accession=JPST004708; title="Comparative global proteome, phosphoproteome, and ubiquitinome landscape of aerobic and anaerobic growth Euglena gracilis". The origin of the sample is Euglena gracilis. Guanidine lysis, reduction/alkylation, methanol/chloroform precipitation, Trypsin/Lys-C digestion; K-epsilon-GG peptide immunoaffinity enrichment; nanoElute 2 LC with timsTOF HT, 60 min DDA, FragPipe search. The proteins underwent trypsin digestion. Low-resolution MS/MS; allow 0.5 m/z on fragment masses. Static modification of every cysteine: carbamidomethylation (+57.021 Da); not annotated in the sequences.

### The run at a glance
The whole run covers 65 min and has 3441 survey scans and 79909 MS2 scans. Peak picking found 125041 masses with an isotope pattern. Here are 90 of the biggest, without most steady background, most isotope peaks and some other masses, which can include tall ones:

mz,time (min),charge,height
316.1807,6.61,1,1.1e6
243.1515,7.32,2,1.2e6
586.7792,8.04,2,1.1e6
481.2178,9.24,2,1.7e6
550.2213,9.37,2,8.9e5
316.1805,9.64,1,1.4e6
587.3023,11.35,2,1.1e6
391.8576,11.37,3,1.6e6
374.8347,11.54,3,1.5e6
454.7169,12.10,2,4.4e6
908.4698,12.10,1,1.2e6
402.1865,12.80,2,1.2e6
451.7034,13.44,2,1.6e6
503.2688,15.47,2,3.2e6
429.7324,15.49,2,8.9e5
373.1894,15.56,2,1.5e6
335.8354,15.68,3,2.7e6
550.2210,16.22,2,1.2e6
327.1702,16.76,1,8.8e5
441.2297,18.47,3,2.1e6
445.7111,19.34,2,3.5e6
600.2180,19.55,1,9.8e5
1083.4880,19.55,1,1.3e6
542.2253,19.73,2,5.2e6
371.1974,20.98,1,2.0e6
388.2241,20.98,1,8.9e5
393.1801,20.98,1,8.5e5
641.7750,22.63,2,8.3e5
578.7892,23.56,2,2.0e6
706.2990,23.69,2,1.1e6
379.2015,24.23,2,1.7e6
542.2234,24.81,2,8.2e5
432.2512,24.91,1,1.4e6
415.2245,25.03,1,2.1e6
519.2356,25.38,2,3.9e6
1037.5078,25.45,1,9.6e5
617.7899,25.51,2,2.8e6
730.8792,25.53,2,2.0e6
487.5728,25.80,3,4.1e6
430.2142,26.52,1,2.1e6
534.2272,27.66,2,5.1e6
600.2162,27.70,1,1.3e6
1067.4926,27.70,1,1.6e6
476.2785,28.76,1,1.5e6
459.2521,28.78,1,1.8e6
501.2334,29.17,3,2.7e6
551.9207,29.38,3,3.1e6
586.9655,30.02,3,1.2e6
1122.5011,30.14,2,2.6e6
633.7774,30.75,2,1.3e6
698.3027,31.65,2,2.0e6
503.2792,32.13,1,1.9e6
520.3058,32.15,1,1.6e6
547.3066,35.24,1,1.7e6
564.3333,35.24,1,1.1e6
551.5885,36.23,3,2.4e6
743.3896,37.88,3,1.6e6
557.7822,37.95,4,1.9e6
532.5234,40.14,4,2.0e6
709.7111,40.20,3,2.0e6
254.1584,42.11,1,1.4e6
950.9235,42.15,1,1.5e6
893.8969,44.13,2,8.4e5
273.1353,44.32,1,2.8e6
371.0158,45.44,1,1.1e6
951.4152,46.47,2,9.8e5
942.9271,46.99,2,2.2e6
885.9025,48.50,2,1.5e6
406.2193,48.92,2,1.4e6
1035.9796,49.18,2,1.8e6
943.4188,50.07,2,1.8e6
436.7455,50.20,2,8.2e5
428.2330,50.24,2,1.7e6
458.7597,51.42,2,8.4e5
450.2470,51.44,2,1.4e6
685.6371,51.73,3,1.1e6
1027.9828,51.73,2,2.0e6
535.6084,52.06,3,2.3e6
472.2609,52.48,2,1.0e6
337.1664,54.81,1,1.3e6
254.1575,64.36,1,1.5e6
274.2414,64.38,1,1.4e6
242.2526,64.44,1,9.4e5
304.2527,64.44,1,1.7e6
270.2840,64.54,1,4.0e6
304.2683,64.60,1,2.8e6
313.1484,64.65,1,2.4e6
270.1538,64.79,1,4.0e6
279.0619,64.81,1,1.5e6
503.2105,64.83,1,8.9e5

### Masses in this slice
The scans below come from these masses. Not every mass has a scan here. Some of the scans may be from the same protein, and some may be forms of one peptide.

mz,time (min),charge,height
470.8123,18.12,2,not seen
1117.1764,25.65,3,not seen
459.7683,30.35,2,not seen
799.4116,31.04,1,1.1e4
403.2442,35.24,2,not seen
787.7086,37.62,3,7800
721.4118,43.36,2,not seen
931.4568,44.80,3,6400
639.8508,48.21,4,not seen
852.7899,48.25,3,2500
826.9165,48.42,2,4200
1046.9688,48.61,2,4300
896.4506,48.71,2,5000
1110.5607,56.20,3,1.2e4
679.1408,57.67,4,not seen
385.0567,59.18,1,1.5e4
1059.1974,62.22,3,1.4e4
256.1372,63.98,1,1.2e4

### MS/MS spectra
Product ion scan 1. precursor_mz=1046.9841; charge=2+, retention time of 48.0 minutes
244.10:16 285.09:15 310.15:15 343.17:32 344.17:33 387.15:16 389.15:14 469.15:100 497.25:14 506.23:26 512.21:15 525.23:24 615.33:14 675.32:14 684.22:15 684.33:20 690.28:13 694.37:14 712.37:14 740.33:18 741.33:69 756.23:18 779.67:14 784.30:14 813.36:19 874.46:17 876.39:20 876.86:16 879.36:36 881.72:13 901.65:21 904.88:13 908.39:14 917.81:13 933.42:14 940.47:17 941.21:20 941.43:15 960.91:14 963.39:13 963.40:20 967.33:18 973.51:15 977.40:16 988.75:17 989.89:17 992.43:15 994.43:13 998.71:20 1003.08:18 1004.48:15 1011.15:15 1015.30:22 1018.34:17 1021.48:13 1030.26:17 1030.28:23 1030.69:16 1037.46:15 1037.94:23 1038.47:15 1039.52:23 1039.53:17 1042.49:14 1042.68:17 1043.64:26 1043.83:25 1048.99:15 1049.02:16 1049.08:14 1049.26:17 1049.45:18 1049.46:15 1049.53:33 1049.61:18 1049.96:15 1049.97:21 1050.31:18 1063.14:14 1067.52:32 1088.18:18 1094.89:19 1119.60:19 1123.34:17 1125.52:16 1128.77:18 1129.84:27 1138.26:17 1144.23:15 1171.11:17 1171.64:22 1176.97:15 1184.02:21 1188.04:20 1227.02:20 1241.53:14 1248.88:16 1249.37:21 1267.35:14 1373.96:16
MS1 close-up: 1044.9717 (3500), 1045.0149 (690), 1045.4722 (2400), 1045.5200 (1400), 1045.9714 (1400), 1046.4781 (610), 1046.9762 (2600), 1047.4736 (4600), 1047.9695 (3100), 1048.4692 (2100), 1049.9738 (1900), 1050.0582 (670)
Identified fragments:
y2 +YK 310.15
y4 +SD 512.21
y6 +DL 740.33
y9 +VDI 1067.52
b3 +ATA 244.10
b4 +V 343.17
b5 +Y 506.23
b8 +DEE 879.36
b10 +FV 1125.52
precursor-H2O++ 1037.94
Possible sequences:
1) ATAVYDEEFVDIDLSDYK, probability 99%

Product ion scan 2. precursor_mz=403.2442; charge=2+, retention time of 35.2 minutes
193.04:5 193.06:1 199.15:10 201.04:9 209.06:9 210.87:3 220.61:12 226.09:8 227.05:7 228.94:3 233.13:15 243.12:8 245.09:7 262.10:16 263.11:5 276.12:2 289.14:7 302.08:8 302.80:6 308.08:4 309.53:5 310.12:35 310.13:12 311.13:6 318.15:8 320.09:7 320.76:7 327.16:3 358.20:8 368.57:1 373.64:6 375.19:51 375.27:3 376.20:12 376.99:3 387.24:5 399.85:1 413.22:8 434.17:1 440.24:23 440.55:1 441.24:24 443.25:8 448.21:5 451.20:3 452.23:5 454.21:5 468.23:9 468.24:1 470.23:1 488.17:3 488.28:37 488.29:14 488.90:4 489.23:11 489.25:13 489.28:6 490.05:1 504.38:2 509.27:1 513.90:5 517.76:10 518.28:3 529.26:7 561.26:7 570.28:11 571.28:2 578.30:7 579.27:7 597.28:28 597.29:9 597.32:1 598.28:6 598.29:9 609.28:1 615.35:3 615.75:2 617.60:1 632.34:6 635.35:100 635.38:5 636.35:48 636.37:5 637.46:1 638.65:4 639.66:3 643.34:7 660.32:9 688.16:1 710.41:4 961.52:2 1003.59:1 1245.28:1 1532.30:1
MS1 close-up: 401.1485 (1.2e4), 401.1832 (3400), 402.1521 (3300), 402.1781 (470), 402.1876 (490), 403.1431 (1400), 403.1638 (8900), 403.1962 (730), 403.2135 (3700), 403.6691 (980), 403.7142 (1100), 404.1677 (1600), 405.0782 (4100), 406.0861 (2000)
Identified fragments:
y2 +DK 262.10
y3 +I 375.19
y4 +I 488.28
y5 +F 635.35
b3 +GLF 318.15
y2-NH3 245.09
y3-NH3 358.20
y4-H2O 470.23
b4-H2O 413.22
Possible sequences:
1) GLFIIDK, probability 25%

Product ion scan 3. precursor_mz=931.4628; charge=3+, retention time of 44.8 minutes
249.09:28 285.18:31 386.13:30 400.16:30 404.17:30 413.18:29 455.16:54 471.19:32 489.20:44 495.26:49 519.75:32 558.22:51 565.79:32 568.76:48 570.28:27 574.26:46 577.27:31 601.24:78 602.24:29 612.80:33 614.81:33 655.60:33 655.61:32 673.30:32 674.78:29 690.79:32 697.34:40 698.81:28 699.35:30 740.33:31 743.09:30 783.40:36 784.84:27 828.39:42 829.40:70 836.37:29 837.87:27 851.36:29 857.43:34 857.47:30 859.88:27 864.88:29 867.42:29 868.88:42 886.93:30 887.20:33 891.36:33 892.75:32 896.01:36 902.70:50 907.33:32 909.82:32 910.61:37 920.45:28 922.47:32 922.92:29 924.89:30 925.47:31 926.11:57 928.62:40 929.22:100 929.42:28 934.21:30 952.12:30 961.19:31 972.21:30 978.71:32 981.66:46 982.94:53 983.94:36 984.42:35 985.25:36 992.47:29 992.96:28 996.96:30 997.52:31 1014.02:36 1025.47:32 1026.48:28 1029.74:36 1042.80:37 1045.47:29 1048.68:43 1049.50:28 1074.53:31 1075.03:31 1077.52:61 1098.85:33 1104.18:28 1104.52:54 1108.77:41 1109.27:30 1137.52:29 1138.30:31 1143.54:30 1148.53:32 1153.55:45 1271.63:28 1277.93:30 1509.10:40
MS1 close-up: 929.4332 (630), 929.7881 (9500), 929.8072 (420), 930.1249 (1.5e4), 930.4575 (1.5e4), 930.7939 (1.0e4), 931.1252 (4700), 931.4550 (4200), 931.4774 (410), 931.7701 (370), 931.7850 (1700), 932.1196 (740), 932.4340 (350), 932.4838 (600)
Identified fragments:
y4 495.26
y6 +SD 697.34
y8 +DL 925.47
y10 +DI 1153.55
y14++ 829.40
y15++ +D 887.20
y19++ 1104.52
b9 857.43
b19++ 1048.68
b18++ or a10 992.47
Possible sequences:
1) APAFKATAVYDEEFVDIDLSDYKGK, probability 70%

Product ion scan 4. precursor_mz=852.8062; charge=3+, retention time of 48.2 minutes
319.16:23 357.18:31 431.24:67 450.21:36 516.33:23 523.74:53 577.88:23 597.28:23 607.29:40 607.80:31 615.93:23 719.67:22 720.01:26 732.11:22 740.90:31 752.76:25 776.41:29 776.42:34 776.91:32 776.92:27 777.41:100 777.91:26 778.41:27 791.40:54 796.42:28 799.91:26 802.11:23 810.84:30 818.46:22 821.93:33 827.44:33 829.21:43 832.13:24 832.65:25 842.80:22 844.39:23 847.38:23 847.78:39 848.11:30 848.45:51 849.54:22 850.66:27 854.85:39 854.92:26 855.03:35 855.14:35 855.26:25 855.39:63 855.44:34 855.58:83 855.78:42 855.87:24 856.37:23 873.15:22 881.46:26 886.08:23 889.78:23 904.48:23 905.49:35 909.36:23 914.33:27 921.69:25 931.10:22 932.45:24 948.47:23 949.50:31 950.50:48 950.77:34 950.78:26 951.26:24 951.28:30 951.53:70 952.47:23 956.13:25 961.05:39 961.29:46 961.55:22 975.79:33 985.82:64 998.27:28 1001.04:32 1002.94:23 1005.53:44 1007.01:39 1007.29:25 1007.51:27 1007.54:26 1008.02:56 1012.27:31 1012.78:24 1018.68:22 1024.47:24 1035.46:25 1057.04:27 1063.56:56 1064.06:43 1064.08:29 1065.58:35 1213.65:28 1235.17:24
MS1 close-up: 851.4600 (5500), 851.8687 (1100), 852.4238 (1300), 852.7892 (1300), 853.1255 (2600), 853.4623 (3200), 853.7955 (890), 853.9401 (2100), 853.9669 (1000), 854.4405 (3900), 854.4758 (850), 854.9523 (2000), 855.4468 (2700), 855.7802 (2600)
Identified fragments:
y4 450.21
y7 +NNL 791.40
y8 +I 904.48
y9 +T 1005.53
y11 +HA 1213.65
y11++ 607.29
y14++ +VIQ 777.41
y17++ +KES 949.50
y18++ +D 1007.01
y19++ +I 1063.56
b4 431.24
b13++ 740.90
b14++ +A 776.42
b15++ +T 827.44
Possible sequences:
1) GLFIIDKESVIQHATINNLAFGR, probability 90%

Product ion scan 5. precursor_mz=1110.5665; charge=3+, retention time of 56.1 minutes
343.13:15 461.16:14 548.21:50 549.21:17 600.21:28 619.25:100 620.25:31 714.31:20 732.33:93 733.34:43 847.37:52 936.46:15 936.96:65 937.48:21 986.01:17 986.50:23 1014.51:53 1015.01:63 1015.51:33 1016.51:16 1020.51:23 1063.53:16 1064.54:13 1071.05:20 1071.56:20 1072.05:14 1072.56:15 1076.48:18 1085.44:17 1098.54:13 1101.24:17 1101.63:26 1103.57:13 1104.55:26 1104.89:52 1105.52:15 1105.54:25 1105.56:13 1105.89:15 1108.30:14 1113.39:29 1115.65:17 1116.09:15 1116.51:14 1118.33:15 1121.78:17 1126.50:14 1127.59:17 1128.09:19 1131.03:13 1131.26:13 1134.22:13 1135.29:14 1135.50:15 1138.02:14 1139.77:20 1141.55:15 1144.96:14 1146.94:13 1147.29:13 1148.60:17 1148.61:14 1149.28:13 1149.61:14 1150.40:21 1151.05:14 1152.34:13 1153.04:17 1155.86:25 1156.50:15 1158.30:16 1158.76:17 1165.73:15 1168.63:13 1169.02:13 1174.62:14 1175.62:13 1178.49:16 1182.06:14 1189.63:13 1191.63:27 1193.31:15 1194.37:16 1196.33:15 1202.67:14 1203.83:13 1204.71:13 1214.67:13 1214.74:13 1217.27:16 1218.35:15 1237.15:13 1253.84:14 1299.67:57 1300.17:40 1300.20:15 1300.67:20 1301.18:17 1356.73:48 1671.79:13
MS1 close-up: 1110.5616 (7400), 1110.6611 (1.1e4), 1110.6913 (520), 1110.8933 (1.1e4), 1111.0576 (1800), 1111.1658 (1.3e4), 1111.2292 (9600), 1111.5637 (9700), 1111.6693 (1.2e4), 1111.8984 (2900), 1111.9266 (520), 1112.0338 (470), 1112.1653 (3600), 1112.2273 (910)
Identified fragments:
y9 1121.78
y16++ 936.96
y17++ +V 986.01
y18++ +G 1015.01
y19++ +L 1071.05
y20++ +I 1127.59
y23++ +DTQ 1299.67
b5 548.21
b6 +A 619.25
b7 +L 732.33
b8 +D 847.37
b10 +TQ 1076.48
b11 +I 1189.63
y9-H2O 1103.57
y21++ or y10-NH3 1191.63
b5 isotope 549.21
b6 isotope 620.25
b7 isotope 733.34
Possible sequences:
1) AAEFEALDTQILGVSVDSQFSHLAWIQTPR, probability 90%

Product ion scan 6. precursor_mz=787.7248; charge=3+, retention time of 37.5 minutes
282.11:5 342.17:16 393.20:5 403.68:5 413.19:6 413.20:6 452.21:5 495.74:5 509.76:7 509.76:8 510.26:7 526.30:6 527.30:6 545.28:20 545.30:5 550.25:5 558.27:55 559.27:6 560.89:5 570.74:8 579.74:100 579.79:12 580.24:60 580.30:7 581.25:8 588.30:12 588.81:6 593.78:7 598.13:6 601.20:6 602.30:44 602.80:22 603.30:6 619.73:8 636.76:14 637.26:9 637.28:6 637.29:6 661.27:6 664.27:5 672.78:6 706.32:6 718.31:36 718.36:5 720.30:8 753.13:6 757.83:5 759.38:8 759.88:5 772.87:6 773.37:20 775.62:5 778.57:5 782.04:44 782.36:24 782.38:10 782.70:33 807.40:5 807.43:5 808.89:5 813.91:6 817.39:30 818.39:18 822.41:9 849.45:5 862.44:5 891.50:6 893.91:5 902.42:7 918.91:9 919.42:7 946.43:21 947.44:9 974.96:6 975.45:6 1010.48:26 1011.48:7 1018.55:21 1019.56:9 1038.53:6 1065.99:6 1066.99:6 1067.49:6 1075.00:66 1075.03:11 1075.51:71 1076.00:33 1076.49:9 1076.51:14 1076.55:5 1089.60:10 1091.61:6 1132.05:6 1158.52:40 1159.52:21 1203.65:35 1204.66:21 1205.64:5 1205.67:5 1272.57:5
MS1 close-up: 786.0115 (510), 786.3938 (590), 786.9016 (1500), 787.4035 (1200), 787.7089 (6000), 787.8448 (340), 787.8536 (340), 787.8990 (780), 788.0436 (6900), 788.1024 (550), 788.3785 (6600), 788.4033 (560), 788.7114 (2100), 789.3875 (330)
Identified fragments:
y5 558.27
y6 +C 718.31
y7 +V 817.39
y8 +E 946.43
y10 +PD 1158.52
y10++ 579.74
y11 +N 1272.57
y11++ 636.76
y16++ 918.91
y17++ +L 974.96
y18++ +A 1010.48
y19++ +E 1075.51
b3 +VLE 342.17
b4 +A 413.20
b5 +L 526.30
b9 1018.55
b9++ 509.76
b10 +A 1089.60
b10++ 545.28
b11 +N 1203.65
b11++ 602.30
b14++ +PDE 772.87
b15++ +V 822.41
b16++ +C 902.42
y10-H2O++ 570.74
precursor-H2O+++ 782.04
y5 isotope 559.27
y7 isotope 818.39
y8 isotope 947.44
b9 isotope 1019.56
y10 isotope 1159.52
b11 isotope 1204.66
Possible sequences:
1) VLEALQHVQANPDEVCPAGWK, probability 99%

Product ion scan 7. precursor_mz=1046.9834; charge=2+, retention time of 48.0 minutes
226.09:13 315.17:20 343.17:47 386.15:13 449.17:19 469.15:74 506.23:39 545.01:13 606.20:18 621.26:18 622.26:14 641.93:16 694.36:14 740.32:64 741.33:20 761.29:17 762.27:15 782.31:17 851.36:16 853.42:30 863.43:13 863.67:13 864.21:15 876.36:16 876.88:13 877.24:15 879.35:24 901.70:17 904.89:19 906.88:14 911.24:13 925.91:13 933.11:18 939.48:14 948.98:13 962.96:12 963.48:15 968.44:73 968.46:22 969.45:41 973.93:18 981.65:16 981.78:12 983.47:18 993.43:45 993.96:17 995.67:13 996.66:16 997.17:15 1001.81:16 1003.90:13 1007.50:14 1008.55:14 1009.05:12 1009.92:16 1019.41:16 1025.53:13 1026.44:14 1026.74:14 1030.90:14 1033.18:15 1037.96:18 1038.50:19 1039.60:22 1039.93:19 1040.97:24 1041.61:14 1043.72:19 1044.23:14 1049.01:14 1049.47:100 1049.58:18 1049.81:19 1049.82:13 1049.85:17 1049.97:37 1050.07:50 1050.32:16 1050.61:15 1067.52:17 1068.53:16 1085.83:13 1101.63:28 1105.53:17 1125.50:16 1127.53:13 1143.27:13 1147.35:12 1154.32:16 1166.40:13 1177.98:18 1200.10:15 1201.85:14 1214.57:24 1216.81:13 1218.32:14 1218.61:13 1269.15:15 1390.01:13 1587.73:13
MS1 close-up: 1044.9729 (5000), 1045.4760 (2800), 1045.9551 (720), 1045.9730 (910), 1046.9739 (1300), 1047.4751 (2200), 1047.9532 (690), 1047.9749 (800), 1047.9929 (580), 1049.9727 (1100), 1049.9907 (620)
Same precursor as scan 1 and at about the same time. Recurring here: scan 1's b4, b5, b8, b10, y6 and y9.
Identified fragments:
y6 740.32
y7 +I 853.42
y8 +D 968.44
y9 +V 1067.52
y10 +F 1214.57
y13 +DEE 1587.73
b4 343.17
b5 +Y 506.23
b6 +D 621.26
b8 +EE 879.35
b9 +F 1026.44
b10 +V 1125.50
b3-H2O 226.09
a4 315.17
a8 851.36
precursor-H2O++ 1037.96
y6 isotope 741.33
Possible sequences:
1) ATAVYDEEFVDIDLSDYK, probability 99%

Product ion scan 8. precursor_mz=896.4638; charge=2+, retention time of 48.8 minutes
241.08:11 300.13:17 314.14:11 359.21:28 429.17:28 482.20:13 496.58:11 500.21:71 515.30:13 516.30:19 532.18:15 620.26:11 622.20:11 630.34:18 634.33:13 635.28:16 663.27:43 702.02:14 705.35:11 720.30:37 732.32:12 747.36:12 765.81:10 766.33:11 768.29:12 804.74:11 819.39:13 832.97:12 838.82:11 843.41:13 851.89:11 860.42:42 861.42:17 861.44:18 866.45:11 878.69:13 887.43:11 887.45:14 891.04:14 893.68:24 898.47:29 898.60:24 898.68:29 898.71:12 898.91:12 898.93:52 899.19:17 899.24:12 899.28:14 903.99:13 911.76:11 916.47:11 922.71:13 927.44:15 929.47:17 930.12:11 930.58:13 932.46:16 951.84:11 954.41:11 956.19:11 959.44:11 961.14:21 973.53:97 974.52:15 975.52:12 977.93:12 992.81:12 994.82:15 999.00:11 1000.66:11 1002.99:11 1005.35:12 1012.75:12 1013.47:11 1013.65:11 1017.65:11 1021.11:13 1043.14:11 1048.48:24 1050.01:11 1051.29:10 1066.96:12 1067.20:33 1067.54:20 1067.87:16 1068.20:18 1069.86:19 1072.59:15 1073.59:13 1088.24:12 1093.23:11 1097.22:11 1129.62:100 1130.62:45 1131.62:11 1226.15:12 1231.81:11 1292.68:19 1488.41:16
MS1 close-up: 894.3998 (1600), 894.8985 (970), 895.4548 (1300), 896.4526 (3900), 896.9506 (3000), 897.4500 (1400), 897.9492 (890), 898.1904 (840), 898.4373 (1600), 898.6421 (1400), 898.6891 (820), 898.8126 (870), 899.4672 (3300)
Identified fragments:
y3 +ALR 359.21
y5 +GV 515.30
y6 +D 630.34
y8 +TE 860.42
y9 +L 973.53
y10 +V 1072.59
y11 +G 1129.62
y12 +Y 1292.68
b3 +DIA 300.13
b4 +E 429.17
b5 +A 500.21
b6 +Y 663.27
b7 +G 720.30
b8 +V 819.39
b9 +L 932.46
y8-NH3 843.41
b5-H2O 482.20
a6 635.28
precursor-H2O++ 887.45
y8 isotope 861.42
y9 isotope 974.52
y11 isotope 1130.62
Possible sequences:
1) DIAEAYGVLTEDGVALR, probability 99%

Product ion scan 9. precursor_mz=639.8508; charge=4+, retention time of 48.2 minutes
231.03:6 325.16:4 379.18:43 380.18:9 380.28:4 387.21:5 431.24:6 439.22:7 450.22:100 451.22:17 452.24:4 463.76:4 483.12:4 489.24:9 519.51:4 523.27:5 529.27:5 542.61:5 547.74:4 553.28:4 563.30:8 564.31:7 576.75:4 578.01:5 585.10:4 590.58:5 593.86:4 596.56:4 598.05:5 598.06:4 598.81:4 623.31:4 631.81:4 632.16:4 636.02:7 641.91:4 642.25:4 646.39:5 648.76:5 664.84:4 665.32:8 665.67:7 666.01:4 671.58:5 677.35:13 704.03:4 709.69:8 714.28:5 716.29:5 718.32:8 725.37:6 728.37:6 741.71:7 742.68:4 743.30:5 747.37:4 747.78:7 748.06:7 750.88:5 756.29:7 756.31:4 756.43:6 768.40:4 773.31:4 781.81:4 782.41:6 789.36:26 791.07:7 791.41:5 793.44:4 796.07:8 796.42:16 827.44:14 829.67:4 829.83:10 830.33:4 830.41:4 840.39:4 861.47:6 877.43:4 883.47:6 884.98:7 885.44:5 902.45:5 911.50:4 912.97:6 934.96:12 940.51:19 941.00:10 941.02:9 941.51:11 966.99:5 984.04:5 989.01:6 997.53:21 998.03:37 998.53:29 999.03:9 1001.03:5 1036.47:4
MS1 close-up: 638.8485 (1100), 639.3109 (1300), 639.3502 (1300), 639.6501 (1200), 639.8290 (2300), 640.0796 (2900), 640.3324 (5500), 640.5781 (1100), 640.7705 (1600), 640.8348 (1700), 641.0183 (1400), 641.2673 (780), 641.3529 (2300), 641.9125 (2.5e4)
The same neutral mass as scan 4, in a different charge state and at about the same time. Recurring here: scan 4's b4, b15++, y4 and y7.
Identified fragments:
y3 +FGR 379.18
y4 +A 450.22
y5 +L 563.30
y6 +N 677.35
y7 +N 791.41
y19+++ 709.69
y21+++ +FI 796.42
b4 431.24
b15++ 827.44
b18++ +INN 998.03
b17++ or y17-H2O++ 940.51
y3 isotope 380.18
y4 isotope 451.22
Possible sequences:
1) GLFIIDKESVIQHATINNLAFGR, probability 99%

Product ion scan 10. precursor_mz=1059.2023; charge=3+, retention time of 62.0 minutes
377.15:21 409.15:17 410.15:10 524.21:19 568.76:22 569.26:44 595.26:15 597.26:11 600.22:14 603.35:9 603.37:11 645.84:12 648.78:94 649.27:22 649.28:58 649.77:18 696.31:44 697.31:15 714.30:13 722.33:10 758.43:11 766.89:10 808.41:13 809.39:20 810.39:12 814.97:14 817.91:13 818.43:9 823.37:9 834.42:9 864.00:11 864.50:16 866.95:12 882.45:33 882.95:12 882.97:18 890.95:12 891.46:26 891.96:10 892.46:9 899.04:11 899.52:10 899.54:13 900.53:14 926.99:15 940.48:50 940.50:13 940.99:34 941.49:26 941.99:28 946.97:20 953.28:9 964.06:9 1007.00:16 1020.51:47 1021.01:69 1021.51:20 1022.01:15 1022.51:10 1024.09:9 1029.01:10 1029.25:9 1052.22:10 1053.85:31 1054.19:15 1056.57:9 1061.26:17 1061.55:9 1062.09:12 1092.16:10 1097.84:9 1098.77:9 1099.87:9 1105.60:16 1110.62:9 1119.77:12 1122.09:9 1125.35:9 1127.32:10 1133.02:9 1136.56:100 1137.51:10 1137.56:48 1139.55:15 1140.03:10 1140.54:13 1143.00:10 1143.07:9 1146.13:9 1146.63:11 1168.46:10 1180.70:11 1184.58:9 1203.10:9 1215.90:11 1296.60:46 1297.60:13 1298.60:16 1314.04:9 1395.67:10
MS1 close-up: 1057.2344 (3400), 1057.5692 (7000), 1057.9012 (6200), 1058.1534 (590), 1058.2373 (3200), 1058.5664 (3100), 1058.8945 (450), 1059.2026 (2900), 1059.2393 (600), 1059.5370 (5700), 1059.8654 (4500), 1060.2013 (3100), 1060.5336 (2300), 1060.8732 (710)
Identified fragments:
y3 +SDR 377.15
y4 +F 524.21
y5 +A 595.26
y6 +T 696.31
y7 +I 809.39
y10 +PTE 1136.56
y10++ 569.26
y11 +C 1296.60
y11++ 648.78
y12 +V 1395.67
y19++ 1140.03
b5 603.37
b12++ 766.89
b14++ +TF 890.95
b15++ +V 940.48
b16++ +C 1021.01
b18++ +PT 1119.77
b14-H2O++ or b14-NH3++ 882.45
y6 isotope 697.31
y7 isotope 810.39
y10 isotope 1137.51
y11 isotope 1297.60
Possible sequences:
1) KYVVLFFYPLDFTFVCPTEITAFSDR, probability 99%

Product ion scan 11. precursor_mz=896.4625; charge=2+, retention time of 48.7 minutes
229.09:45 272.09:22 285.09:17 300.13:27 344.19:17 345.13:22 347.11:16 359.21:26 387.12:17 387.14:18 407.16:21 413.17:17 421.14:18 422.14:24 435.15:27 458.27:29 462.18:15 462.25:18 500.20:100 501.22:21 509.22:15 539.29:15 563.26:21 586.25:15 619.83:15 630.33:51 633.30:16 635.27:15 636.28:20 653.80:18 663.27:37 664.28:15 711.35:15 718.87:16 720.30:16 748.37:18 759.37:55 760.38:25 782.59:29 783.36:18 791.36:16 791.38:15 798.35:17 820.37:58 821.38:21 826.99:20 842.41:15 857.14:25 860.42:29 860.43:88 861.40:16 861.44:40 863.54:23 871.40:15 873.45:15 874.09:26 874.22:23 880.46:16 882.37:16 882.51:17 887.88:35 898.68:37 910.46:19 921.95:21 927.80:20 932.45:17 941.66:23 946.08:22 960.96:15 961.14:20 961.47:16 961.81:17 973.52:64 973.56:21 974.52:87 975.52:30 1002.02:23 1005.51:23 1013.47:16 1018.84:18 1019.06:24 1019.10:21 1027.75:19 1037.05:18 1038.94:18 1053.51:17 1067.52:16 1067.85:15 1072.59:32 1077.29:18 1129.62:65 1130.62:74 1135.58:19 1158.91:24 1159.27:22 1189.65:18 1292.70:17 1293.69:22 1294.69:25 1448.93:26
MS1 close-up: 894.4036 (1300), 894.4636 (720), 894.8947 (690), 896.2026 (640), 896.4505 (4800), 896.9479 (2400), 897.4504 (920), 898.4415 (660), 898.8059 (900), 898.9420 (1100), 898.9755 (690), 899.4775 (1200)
Same precursor as scan 8 and at about the same time. Recurring here: scan 8's b9, y3, y6, y8, y9, y10, y11 and y12.
Identified fragments:
y3 +ALR 359.21
y4 +V 458.27
y6 +DG 630.33
y7 +E 759.37
y8 +T 860.43
y9 +L 973.52
y10 +V 1072.59
y11 +G 1129.62
y12 +Y 1292.70
y15++ +AEA 782.59
b2 +DI 229.09
b3 +A 300.13
b5 +EA 500.20
b6 +Y 663.27
b7 +G 720.30
b9 +VL 932.45
y8-H2O 842.41
a3 272.09
a6 635.27
precursor-H2O++ 887.88
b5 isotope 501.22
b6 isotope 664.28
y7 isotope 760.38
y8 isotope 861.40
Possible sequences:
1) DIAEAYGVLTEDGVALR, probability 99%

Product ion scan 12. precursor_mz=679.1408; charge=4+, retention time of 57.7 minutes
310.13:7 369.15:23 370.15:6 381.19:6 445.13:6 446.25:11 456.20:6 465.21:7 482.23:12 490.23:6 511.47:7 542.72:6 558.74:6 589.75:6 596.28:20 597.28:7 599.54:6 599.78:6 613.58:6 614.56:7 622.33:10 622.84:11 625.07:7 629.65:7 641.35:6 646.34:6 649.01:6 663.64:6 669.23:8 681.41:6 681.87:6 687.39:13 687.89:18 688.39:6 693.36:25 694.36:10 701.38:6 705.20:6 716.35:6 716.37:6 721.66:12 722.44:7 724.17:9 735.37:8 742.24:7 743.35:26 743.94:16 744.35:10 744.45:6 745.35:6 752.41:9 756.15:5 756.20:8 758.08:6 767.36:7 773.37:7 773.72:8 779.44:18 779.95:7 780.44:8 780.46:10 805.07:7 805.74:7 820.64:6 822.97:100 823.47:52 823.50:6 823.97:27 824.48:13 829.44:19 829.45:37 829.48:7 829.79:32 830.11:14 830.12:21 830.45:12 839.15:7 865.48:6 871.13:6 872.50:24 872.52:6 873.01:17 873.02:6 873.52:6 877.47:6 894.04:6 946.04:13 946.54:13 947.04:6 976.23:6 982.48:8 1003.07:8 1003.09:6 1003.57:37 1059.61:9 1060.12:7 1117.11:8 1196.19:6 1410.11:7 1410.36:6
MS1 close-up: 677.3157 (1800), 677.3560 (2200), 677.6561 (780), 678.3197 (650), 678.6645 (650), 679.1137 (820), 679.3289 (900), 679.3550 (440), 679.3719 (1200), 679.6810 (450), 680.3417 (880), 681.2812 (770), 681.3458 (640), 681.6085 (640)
Identified fragments:
y4 482.23
y7 +PGG 693.36
y9 +LA 877.47
y13++ 687.89
y14++ +L 743.94
y15++ +A 779.44
y16++ +S 822.97
y17++ +V 872.50
y18++ +F 946.54
y19++ +N 1003.57
y24+++ 829.45
y4-NH3 465.21
y6 or b6 596.28
y20++ or b20++ 1059.61
y7 isotope 694.36
Possible sequences:
1) NLPGVDINFVSALNLLRLAPGGHIGR, probability 99%

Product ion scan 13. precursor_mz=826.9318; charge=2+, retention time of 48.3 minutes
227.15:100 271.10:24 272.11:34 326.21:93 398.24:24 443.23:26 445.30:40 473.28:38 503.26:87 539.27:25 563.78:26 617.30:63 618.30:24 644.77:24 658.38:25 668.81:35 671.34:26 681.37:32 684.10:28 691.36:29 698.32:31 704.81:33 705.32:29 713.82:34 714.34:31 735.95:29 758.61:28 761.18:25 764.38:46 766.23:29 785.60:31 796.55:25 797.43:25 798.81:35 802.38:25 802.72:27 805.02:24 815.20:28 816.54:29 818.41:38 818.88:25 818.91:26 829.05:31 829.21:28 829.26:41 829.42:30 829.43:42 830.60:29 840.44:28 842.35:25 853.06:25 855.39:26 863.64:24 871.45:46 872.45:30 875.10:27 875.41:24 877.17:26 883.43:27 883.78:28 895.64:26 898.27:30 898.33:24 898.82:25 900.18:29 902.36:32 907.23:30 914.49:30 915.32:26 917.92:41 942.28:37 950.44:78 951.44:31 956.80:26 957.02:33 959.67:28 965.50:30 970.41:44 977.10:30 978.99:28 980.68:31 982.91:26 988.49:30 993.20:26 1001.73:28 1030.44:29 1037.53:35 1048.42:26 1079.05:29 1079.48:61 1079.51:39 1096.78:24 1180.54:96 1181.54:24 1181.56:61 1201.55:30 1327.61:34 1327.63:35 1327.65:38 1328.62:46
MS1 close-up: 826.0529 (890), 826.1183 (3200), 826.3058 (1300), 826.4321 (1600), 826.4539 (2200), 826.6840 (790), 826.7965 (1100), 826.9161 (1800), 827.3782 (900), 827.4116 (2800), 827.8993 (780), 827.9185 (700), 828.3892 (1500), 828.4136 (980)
Identified fragments:
y4 503.26
y5 +N 617.30
y6 +F 764.38
y8 +DA 950.44
y9 +E 1079.48
y10 +T 1180.54
y11 +F 1327.65
y12++ +V 713.82
b2 +LI 227.15
b3 +V 326.21
b4 +F 473.28
b8-H2O 871.45
y5 isotope 618.30
b8-H2O isotope 872.45
y8 isotope 951.44
y10 isotope 1181.54
Possible sequences:
1) LIVFTEDAFNQLDK, probability 99%

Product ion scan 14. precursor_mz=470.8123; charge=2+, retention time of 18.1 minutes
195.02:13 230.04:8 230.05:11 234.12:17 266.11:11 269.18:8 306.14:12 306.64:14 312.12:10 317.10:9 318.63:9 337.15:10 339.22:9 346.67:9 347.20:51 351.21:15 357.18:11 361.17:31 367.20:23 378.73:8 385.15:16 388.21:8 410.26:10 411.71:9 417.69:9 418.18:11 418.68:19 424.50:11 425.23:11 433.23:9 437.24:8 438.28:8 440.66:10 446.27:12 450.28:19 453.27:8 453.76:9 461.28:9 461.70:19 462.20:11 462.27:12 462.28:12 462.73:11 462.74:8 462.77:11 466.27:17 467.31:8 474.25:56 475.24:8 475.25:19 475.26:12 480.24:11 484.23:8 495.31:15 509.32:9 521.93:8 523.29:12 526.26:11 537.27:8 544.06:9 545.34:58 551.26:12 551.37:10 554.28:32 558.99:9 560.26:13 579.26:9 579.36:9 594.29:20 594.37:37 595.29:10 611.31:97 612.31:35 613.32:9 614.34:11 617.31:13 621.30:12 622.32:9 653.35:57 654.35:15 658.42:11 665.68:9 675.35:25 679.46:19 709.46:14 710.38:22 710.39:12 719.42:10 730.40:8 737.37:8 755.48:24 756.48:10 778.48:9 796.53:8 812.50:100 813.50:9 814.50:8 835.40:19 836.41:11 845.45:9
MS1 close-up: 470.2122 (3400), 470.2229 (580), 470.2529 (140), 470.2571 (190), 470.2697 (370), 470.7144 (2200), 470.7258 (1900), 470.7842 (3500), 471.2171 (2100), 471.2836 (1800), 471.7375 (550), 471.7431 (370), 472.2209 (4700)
Identified fragments:
y2 +SK 234.12
y3 +L 347.20
y4 +V 446.27
y5 +V 545.34
y6 +L 658.42
y7 +P 755.48
y8 +G 812.50
b5 495.31
b6 +V 594.37
b3-NH3 266.11
b6 isotope 595.29
y7 isotope 756.48
y8 isotope 813.50
Possible sequences:
1) KGPLVVLSK, probability 99%

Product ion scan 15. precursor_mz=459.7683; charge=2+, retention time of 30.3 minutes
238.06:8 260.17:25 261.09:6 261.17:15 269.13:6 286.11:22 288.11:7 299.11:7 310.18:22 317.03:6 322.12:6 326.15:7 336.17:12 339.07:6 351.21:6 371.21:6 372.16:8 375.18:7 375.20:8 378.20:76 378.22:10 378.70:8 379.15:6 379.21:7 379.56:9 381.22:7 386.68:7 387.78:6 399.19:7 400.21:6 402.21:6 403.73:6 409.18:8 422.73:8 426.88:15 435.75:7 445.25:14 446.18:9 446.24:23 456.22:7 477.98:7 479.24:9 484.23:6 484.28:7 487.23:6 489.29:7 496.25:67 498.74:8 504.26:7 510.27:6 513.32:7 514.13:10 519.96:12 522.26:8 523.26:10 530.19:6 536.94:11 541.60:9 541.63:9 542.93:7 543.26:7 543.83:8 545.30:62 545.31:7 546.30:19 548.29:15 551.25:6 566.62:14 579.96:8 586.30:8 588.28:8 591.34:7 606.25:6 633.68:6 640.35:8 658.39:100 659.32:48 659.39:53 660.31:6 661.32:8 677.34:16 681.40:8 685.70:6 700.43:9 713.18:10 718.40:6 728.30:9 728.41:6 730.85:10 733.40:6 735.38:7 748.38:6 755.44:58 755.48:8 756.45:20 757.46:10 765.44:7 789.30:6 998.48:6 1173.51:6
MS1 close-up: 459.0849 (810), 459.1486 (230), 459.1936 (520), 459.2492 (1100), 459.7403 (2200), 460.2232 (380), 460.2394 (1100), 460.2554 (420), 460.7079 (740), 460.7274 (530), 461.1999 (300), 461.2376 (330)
Identified fragments:
y2 +LK 260.17
y3 +D 375.20
y4 +A 446.24
y5 +V 545.30
y6 +L 658.39
y7 +P 755.44
y7++ 378.20
y6-H2O 640.35
a4 445.25
Possible sequences:
1) YPLVADLK, probability 90%

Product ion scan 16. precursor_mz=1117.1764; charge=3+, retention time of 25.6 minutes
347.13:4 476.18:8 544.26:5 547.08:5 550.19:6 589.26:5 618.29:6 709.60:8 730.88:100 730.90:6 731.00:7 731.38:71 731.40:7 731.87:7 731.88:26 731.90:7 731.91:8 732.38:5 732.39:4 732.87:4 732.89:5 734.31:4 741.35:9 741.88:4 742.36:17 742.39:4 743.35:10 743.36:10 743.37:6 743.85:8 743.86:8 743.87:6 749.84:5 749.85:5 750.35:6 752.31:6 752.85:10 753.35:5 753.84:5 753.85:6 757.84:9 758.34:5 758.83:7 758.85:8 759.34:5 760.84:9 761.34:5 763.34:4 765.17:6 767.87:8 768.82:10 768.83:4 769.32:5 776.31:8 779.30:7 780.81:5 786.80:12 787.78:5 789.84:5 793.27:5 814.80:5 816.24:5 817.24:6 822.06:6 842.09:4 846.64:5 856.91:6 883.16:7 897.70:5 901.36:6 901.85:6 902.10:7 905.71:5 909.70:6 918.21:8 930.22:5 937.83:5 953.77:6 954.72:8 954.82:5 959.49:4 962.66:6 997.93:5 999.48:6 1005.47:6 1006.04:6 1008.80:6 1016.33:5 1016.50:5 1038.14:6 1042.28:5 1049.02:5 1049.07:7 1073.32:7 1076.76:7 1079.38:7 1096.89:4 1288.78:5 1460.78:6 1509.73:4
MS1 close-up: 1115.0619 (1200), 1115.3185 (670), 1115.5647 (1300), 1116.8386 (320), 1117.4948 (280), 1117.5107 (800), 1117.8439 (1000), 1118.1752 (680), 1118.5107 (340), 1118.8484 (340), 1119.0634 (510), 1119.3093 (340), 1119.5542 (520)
Identified fragments: no ion series assigned
Possible sequences: unidentified

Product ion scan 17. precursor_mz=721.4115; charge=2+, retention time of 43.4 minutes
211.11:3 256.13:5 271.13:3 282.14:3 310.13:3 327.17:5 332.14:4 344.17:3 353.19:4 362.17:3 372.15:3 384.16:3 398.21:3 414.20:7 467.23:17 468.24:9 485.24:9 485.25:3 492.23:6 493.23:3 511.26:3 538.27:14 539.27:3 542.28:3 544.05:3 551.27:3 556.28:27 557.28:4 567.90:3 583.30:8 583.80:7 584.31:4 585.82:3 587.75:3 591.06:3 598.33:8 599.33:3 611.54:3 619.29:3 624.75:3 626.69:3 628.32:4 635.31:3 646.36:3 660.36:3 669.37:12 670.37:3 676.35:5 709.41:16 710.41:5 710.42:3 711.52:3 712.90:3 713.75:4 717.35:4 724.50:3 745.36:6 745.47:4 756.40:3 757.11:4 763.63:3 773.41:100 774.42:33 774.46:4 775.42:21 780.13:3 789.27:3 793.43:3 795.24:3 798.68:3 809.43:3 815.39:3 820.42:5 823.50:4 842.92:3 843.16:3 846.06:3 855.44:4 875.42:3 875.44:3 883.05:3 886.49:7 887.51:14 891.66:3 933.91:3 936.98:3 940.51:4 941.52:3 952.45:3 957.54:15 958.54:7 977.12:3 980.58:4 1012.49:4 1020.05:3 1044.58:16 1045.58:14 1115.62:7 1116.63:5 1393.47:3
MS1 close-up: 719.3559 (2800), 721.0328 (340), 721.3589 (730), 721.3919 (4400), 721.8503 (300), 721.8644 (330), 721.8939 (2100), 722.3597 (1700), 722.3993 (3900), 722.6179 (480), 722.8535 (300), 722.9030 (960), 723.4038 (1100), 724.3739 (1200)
Identified fragments:
y4 492.23
y6 +AL 676.35
y7 +P 773.41
y8 +I 886.49
y9 +A 957.54
y10 +S 1044.58
y11 +A 1115.62
b3 +AAL 256.13
b4 +A 327.17
b5 +A 398.21
b6 +S 485.24
b7 +A 556.28
b8 +I 669.37
y7-NH3 756.40
y9-NH3 940.51
b6-H2O 467.23
b7-H2O 538.27
a10 809.43
y4 isotope 493.23
b7-H2O isotope 539.27
b7 isotope 557.28
b8 isotope 670.37
y7 isotope 774.42
y9-NH3 isotope 941.52
y9 isotope 958.54
y11 isotope 1116.63
Possible sequences:
1) AALAASAIPALVM(ox)AR, probability 99%

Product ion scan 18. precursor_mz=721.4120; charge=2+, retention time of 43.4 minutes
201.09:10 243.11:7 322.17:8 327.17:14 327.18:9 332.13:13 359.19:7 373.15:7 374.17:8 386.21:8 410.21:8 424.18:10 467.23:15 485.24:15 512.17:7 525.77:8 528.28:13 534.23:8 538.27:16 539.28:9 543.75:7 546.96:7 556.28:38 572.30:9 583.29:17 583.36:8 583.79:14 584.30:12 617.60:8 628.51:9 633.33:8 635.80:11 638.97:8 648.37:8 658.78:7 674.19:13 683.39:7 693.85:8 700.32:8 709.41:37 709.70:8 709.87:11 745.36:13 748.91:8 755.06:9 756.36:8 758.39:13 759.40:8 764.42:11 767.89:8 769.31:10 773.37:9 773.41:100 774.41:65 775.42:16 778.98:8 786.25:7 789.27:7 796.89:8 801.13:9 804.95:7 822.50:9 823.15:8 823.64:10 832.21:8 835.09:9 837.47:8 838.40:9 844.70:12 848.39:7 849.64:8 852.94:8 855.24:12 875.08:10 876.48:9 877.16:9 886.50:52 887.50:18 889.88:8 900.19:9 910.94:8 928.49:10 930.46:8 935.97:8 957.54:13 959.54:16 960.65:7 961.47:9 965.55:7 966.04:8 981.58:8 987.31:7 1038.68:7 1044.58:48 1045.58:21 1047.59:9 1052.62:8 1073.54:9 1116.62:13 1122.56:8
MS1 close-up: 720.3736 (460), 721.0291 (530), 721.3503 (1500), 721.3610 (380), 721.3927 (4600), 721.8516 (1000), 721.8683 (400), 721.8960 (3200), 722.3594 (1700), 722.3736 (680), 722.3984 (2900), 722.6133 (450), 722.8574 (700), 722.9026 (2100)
Same precursor as scan 17 and at about the same time. Shared peaks include scan 17's b4, b6, b7, y7, y8, y9 and y10.
Identified fragments:
y7 773.41
y8 +I 886.50
y9 +A 957.54
y10 +S 1044.58
b4 327.17
b6 +AS 485.24
b7 +A 556.28
b10 +IPA 837.47
y7-NH3 756.36
b6-H2O 467.23
b7-H2O 538.27
y8 isotope 887.50
y10 isotope 1045.58
Possible sequences:
1) AALAASAIPALVM(ox)AR, probability 90%

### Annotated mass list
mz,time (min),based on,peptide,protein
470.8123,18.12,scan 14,KGPLVVLSK,Large ribosomal subunit protein uL4 (A0A7L5NSZ8)
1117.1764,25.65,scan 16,unknown,-
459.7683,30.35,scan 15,YPLVADLK,prx2
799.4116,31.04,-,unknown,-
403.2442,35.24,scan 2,GLFIIDK (only a guess),"prx2, if the peptide is right"
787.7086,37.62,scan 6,VLEALQHVQANPDEVCPAGWK,prx2
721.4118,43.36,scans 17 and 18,AALAASAIPALVM(ox)AR,Large ribosomal subunit protein uL4 (A0A7L5NSZ8)
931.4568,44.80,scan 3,APAFKATAVYDEEFVDIDLSDYKGK (uncertain),"prx2, if the peptide is right"
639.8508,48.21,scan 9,GLFIIDKESVIQHATINNLAFGR,prx2
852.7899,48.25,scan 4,GLFIIDKESVIQHATINNLAFGR,prx2
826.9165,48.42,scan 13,LIVFTEDAFNQLDK,Large ribosomal subunit protein uL4 (A0A7L5NSZ8)
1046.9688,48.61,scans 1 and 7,ATAVYDEEFVDIDLSDYK,prx2
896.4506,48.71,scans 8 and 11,DIAEAYGVLTEDGVALR,prx2
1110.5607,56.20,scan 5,AAEFEALDTQILGVSVDSQFSHLAWIQTPR,prx2
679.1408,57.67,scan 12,NLPGVDINFVSALNLLRLAPGGHIGR,Large ribosomal subunit protein uL4 (A0A7L5NSZ8)
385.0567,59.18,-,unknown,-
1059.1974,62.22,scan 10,KYVVLFFYPLDFTFVCPTEITAFSDR,prx2
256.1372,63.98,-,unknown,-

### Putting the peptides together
- Scans 1, 4, 5, 6, 7, 8, 9, 10, 11 and 15: 7 peptides of thioredoxin-dependent peroxiredoxin (prx2, W8VVL3, Euglena gracilis). These scans cover residues 149-166, 169-224, 234-241, 243-282 and 290-310 of its 330 residues. Scans 2 and 3 may belong here too.
- Scans 12, 13, 14, 17 and 18: 4 peptides of Large ribosomal subunit protein uL4 (A0A7L5NSZ8, Euglena gracilis). These scans cover residues 120-134, 199-207 and 217-256 of its 375 residues.